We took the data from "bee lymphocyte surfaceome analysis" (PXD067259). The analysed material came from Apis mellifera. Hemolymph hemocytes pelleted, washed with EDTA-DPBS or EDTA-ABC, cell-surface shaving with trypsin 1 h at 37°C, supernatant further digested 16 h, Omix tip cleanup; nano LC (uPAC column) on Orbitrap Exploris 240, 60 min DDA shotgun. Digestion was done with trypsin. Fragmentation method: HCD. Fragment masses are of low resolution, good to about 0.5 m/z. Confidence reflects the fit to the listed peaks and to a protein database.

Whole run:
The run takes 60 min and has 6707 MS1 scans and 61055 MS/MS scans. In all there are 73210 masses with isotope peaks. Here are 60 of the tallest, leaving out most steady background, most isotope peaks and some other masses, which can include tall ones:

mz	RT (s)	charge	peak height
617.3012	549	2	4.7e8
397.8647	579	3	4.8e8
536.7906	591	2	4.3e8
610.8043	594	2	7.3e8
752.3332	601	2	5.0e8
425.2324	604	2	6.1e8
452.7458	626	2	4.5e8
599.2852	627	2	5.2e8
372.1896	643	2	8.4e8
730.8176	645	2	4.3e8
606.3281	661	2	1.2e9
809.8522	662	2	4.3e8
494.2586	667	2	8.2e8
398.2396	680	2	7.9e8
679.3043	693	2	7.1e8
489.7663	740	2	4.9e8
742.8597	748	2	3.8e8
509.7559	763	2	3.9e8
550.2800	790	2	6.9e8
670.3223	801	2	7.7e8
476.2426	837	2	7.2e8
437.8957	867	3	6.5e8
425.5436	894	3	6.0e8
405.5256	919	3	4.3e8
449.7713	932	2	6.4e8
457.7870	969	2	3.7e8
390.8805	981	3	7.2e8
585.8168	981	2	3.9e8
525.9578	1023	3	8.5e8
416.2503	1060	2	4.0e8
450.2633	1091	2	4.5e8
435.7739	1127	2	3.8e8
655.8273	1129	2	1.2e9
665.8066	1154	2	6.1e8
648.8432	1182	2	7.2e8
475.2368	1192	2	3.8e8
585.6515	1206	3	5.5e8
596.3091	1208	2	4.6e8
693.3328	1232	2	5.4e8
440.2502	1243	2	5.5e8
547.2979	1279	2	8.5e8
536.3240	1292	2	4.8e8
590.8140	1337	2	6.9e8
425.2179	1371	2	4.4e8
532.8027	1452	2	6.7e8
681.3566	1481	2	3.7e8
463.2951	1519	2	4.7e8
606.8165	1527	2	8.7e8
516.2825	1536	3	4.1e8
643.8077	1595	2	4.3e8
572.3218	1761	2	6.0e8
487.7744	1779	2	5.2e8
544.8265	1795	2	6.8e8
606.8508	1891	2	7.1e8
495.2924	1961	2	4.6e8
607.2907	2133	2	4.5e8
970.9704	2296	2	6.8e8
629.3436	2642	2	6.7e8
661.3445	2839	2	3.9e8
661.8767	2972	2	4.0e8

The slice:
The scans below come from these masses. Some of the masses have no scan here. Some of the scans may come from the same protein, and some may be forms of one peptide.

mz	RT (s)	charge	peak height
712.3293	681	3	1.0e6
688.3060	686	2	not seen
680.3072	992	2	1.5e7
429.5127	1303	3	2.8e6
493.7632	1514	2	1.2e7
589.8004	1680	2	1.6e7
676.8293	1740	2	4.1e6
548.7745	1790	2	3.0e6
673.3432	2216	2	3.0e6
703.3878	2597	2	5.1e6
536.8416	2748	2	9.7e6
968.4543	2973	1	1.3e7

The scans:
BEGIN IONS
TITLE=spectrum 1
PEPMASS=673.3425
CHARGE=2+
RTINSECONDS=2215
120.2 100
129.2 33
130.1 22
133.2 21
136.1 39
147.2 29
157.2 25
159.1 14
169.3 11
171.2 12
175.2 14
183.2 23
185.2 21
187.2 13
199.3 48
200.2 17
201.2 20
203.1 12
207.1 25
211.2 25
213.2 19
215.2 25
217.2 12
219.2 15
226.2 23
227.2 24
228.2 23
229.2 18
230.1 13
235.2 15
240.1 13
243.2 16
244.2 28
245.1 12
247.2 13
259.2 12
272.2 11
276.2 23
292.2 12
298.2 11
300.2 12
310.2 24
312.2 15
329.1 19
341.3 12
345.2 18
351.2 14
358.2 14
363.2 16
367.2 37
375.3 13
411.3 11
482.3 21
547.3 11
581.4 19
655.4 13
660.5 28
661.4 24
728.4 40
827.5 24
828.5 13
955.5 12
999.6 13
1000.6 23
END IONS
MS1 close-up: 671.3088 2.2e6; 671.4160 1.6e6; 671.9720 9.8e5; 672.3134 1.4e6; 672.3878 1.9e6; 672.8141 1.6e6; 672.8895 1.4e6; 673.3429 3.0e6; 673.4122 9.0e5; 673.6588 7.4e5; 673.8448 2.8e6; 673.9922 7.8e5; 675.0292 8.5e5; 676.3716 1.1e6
Peaks accounted for:
147.2: y1
310.2: y2
367.2: y3
482.3: y4
581.4: y5
728.4: y6
827.5: y7
955.5: y8
157.2: b2
244.2: b3
292.2: y2-H2O
226.2: b3-H2O
129.2: a2
363.2: a4
120.2: immonium F
136.1: immonium Y
828.5: y7 M+1
Proposed peptide: VGSFQVFVDGYK
Chance of being right: 0.99
Close rivals: none found
Protein: Phosphatidylinositol 4-kinase type 2 (LOC725812, A0A7M7IJZ0)

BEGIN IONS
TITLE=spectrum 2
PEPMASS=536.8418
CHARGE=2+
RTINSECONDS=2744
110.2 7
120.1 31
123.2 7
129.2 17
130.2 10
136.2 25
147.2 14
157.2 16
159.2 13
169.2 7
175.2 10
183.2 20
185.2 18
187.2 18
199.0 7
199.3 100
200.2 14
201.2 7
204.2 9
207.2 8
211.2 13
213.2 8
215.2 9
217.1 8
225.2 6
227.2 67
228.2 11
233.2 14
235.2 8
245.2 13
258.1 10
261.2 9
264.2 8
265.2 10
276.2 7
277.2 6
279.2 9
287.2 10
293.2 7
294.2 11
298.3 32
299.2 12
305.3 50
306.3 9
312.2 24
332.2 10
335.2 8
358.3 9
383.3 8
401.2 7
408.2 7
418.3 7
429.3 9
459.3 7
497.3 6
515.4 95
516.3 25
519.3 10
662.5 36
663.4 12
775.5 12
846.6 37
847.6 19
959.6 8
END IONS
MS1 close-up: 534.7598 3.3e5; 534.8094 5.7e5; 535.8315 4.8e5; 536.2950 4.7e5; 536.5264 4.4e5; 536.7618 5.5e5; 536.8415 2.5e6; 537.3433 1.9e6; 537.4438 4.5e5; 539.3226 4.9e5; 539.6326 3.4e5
Peaks accounted for:
147.2: y1
204.2: y2
305.3: y3
418.3: y4
515.4: y5
662.5: y6
775.5: y7
846.6: y8
959.6: y9
227.2: b2
298.3: b3
129.2: y1-H2O
187.2: y2-NH3
287.2: y3-H2O
497.3: y5-H2O
199.3: a2
383.3: a4
120.1: immonium F
516.3: y5 M+1
663.4: y6 M+1
847.6: y8 M+1
Proposed peptide: ILALFPITGK
Chance of being right: 0.99
Close rivals: none found
Protein: UDP-glucuronosyltransferase (LOC409203, A0A7M7GTT7)

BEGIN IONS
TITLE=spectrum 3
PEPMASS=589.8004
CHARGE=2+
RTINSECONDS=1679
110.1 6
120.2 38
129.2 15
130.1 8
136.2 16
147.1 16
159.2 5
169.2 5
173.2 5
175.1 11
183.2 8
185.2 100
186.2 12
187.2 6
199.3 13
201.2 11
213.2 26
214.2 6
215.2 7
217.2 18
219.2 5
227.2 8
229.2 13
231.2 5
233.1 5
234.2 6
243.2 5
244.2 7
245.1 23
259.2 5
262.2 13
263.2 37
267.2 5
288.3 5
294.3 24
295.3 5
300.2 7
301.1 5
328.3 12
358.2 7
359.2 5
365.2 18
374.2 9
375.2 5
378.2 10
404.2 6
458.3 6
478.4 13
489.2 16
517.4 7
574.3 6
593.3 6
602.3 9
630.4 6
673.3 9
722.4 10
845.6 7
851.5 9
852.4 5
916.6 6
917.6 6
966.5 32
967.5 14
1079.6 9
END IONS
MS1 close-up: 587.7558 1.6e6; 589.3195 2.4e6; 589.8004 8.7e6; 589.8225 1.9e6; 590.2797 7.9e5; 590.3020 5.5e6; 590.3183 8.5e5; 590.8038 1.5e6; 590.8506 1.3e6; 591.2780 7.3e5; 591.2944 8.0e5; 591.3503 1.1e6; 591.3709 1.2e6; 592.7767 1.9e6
Peaks accounted for:
147.1: y1
294.3: y2
365.2: y3
478.4: y4
593.3: y5
722.4: y6
851.5: y7
966.5: y8
1079.6: y9
213.2: b2
328.3: b3
129.2: y1-H2O
185.2: a2
300.2: a3
673.3: a6
120.2: immonium F
852.4: y7 M+1
967.5: y8 M+1
Proposed peptide: VLDEEDLAFK
Chance of being right: 0.99
Close rivals: none found
Protein: Translation machinery-associated protein 7 homolog (LOC408407, A0A7M7G948)

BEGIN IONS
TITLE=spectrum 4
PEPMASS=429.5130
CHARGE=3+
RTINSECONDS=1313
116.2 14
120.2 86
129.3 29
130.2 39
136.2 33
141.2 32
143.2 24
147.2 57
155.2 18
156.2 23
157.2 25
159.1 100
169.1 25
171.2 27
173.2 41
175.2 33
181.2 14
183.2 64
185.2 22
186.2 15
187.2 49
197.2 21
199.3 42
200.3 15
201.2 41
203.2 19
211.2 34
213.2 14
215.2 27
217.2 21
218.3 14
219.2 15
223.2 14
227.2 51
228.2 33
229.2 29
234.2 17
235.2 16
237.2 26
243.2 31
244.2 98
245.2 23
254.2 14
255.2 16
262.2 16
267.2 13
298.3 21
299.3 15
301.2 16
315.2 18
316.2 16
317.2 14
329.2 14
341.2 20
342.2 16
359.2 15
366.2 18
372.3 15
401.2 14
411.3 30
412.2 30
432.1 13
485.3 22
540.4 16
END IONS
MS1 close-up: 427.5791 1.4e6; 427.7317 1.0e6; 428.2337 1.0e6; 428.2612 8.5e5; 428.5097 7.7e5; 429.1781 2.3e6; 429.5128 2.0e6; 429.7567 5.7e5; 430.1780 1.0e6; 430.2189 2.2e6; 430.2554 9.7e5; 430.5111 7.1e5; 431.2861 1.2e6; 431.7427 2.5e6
Peaks accounted for: no ion series assigned
Proposed peptide: no peptide assigned

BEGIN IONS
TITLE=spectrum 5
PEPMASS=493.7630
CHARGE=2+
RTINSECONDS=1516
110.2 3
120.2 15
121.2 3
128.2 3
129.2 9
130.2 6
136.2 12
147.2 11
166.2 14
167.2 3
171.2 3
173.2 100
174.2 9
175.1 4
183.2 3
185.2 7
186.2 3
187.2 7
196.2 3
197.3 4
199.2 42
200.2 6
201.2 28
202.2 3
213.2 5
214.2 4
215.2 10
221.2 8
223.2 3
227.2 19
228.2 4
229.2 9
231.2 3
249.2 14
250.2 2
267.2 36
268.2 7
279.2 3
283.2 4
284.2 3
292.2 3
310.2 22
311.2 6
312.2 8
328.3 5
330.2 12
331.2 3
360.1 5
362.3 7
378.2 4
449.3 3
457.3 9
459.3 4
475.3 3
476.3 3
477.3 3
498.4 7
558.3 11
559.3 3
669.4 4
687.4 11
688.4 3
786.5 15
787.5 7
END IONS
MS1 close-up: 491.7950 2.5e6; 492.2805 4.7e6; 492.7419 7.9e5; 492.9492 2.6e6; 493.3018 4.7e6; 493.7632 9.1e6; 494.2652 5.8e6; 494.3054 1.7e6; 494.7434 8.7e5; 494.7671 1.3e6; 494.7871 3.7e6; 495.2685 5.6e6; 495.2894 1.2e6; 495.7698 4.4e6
Peaks accounted for:
147.2: y1
310.2: y2
457.3: y3
558.3: y4
687.4: y5
786.5: y6
201.2: b2
129.2: y1-H2O
292.2: y2-H2O
669.4: y5-H2O
183.2: b2-H2O
173.2: a2
120.2: immonium F
136.2: immonium Y
559.3: y4 M+1
688.4: y5 M+1
787.5: y6 M+1
Proposed peptide: SLVETFYK
Chance of being right: 0.99
Close rivals: none found
Protein: UDP-glucuronosyltransferase (LOC409203, A0A7M7GTT7)

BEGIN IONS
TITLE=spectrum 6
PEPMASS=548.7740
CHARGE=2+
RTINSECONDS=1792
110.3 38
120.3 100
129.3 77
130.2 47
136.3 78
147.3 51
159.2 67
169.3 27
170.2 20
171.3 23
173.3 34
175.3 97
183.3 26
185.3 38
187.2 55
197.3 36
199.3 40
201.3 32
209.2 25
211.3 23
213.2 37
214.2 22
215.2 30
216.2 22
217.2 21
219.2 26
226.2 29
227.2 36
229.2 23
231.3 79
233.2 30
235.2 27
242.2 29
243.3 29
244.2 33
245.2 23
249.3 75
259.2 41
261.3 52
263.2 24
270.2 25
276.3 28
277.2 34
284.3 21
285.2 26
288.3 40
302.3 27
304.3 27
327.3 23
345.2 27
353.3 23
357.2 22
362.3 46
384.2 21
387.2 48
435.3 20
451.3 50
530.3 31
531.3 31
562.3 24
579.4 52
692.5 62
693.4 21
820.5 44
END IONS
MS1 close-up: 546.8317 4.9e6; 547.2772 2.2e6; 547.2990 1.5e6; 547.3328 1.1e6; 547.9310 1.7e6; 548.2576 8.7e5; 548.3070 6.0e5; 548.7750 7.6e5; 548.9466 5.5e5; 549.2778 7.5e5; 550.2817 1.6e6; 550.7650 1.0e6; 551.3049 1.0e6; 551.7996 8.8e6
Peaks accounted for:
175.3: y1
304.3: y2
451.3: y3
579.4: y4
692.5: y5
820.5: y6
277.2: b2
562.3: y4-NH3
259.2: b2-H2O
387.2: b3-H2O
249.3: a2
693.4: y5 M+1
Proposed peptide: EFQLQFER
Chance of being right: 0.95
Close rivals: none found
Protein: Phosphatidylinositol 4-kinase type 2 (LOC725812, A0A7M7IJZ0)

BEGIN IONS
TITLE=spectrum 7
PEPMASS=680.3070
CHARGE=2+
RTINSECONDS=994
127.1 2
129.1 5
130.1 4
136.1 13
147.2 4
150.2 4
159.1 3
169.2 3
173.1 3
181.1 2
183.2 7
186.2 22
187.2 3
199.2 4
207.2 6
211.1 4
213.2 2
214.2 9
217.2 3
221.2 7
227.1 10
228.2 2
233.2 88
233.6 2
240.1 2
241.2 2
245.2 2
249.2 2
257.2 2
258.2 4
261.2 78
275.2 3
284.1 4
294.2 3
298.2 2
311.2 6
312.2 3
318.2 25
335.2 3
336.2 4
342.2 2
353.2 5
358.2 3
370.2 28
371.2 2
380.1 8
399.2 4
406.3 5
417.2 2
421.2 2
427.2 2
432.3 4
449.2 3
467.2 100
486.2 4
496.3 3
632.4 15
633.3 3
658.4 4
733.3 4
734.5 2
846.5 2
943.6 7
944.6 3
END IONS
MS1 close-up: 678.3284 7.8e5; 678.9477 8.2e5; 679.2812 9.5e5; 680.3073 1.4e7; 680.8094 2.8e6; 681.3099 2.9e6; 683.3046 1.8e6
Peaks accounted for:
147.2: y1
275.2: y2
406.3: y3
632.4: y5
733.3: y6
846.5: y7
943.6: y8
245.2: b2
417.2: b4
129.1: y1-H2O
257.2: y2-H2O
258.2: y2-NH3
227.1: b2-H2O
284.1: b3-H2O
399.2: b4-H2O
496.3: b5-H2O
217.2: a2
486.2: a5
633.3: y5 M+1
734.5: y6 M+1
944.6: y8 M+1
Proposed peptide: EDGDPLTPEMQK
Chance of being right: 0.90
Close rivals: none found
Protein: UDP-glucuronosyltransferase (LOC409203, A0A7M7GTT7)

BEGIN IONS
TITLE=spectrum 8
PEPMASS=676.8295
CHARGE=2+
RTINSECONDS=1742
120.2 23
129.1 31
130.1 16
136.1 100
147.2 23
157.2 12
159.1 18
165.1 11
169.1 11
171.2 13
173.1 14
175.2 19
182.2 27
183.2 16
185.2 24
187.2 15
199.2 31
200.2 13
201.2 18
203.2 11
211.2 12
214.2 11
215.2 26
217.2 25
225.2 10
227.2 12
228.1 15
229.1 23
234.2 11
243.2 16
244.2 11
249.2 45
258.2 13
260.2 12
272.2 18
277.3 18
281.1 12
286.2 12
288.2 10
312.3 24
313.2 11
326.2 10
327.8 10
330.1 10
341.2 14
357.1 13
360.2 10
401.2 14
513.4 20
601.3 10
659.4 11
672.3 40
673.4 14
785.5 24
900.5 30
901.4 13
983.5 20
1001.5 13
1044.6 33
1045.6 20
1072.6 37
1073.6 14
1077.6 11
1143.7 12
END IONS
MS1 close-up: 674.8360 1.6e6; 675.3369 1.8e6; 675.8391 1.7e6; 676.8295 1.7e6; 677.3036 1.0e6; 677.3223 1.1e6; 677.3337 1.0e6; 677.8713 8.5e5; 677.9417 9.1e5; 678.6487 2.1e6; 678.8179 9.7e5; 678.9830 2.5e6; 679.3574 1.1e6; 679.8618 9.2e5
Peaks accounted for:
182.2: y1
281.1: y2
272.2: b2
601.3: b5
672.3: b6
785.5: b7
900.5: b8
1001.5: b9
1072.6: b10
983.5: b9-H2O
341.2: a3
1044.6: a10
1143.7: a11
136.1: immonium Y
673.4: b6 M+1
901.4: b8 M+1
1073.6: b10 M+1
Proposed peptide: DRPMTALDTAVY
Chance of being right: 0.99
Close rivals: none found
Protein: UDP-glucuronosyltransferase (LOC409203, A0A7M7GTT7)

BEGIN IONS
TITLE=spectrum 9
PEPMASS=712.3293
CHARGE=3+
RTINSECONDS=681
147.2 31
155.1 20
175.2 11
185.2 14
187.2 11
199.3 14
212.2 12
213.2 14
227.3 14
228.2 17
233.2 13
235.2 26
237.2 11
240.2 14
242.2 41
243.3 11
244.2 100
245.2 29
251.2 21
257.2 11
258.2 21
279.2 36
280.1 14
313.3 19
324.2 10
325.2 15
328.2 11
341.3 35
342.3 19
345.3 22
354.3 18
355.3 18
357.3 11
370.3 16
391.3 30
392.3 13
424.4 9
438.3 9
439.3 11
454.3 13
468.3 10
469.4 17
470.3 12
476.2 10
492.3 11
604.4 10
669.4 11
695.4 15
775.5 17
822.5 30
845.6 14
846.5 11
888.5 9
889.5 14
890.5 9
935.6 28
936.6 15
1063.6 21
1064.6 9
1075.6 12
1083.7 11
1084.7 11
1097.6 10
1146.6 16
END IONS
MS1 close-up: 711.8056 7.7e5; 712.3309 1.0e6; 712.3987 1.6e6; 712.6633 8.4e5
Peaks accounted for: no ion series assigned
Proposed peptide: none found

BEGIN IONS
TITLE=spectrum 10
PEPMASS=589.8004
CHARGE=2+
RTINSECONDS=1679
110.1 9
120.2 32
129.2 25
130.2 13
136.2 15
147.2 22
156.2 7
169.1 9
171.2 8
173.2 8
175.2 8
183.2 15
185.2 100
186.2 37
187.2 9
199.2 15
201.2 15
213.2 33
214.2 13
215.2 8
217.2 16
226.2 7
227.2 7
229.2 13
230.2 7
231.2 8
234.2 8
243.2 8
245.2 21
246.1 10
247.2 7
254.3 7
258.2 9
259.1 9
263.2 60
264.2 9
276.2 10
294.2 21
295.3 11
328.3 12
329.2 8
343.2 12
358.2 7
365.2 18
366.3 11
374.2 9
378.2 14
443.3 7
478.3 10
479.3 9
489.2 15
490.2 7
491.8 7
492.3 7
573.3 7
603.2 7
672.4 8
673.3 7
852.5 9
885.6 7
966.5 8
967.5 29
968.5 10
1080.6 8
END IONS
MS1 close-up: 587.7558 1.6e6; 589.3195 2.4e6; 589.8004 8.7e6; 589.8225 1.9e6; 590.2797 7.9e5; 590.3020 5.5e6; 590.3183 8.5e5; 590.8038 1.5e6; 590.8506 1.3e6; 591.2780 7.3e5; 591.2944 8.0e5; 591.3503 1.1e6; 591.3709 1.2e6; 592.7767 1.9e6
The same precursor as scan 3 and at about the same time. Shared peaks include scan 3's b2, b3, y1, y2, y3, y4 and y8.
Peaks accounted for:
147.2: y1
294.2: y2
365.2: y3
478.3: y4
966.5: y8
213.2: b2
328.3: b3
885.6: b8
129.2: y1-H2O
276.2: y2-H2O
185.2: a2
120.2: immonium F
Proposed peptide: VLDEEDLAFK
Chance of being right: 0.99
Close rivals: none found
Protein: Translation machinery-associated protein 7 homolog (LOC408407, A0A7M7G948)

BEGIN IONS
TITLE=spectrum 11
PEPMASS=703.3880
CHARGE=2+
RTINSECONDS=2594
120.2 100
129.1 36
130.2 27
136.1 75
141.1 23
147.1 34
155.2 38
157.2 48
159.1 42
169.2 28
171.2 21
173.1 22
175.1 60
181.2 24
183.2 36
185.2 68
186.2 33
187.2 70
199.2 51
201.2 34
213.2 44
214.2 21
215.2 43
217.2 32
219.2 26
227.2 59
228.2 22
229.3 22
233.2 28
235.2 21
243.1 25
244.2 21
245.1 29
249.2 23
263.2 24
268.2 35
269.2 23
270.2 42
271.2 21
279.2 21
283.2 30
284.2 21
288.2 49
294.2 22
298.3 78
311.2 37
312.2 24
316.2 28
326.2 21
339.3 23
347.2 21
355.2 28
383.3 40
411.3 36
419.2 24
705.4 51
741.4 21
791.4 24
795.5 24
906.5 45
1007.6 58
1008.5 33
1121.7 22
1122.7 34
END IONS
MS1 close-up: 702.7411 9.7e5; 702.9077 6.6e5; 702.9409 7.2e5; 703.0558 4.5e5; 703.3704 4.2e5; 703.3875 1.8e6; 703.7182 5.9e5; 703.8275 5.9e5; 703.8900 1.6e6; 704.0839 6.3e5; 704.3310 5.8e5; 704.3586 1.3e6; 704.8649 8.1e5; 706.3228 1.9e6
Peaks accounted for: no ion series assigned
Proposed peptide: unassigned

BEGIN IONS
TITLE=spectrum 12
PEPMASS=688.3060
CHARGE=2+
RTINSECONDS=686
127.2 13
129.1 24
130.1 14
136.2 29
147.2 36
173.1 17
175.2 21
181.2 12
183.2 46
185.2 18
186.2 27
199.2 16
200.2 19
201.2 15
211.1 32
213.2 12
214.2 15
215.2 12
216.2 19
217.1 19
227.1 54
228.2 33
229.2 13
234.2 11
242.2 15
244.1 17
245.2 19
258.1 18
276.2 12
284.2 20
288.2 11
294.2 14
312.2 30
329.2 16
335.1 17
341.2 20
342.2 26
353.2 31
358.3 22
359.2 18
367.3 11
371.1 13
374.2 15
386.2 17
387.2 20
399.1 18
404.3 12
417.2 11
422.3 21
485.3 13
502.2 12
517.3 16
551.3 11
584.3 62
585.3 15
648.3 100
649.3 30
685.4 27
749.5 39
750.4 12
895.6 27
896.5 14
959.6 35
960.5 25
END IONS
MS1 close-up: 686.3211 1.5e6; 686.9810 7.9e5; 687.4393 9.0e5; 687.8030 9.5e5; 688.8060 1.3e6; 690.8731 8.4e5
Against scan 7, this peptide measures about 16.00 Da heavier. The peaks in common include scan 7's b2, b4 and y1. Moved by the same mass: that scan's y3 to 422.3, y5 to 648.3, y6 to 749.5, y8 to 959.6.
Peaks accounted for:
147.2: y1
422.3: y3
551.3: y4
648.3: y5
749.5: y6
959.6: y8
245.2: b2
417.2: b4
129.1: y1-H2O
404.3: y3-H2O
227.1: b2-H2O
284.2: b3-H2O
399.1: b4-H2O
217.1: a2
649.3: y5 M+1
750.4: y6 M+1
960.5: y8 M+1
Proposed peptide: EDGDPLTPEM(+15.99)QK
Chance of being right: 0.99
Close rivals: none found
Protein: UDP-glucuronosyltransferase (LOC409203, A0A7M7GTT7)

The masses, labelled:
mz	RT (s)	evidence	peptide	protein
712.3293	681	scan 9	unknown	-
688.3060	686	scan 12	EDGDPLTPEM(+15.99)QK	UDP-glucuronosyltransferase (A0A7M7GTT7)
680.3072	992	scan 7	EDGDPLTPEMQK	UDP-glucuronosyltransferase (A0A7M7GTT7)
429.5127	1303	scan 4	unknown	-
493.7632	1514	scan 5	SLVETFYK	UDP-glucuronosyltransferase (A0A7M7GTT7)
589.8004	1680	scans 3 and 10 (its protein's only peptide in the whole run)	VLDEEDLAFK	Translation machinery-associated protein 7 homolog (A0A7M7G948) (rests on one peptide)
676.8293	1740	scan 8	DRPMTALDTAVY	UDP-glucuronosyltransferase (A0A7M7GTT7)
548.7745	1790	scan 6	EFQLQFER	Phosphatidylinositol 4-kinase type 2 (A0A7M7IJZ0)
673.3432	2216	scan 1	VGSFQVFVDGYK	Phosphatidylinositol 4-kinase type 2 (A0A7M7IJZ0)
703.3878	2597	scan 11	unknown	-
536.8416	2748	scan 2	ILALFPITGK	UDP-glucuronosyltransferase (A0A7M7GTT7)
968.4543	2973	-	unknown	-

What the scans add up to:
- Scans 1 and 6: 2 peptides of Phosphatidylinositol 4-kinase type 2 (LOC725812, A0A7M7IJZ0). These scans cover residues 248-259 and 280-287 of its 888 residues.
- Scans 2, 5, 7, 8 and 12: 4 peptides of UDP-glucuronosyltransferase (LOC409203, A0A7M7GTT7). These scans cover residues 22-31, 265-276, 302-309 and 438-449 of its 526 residues.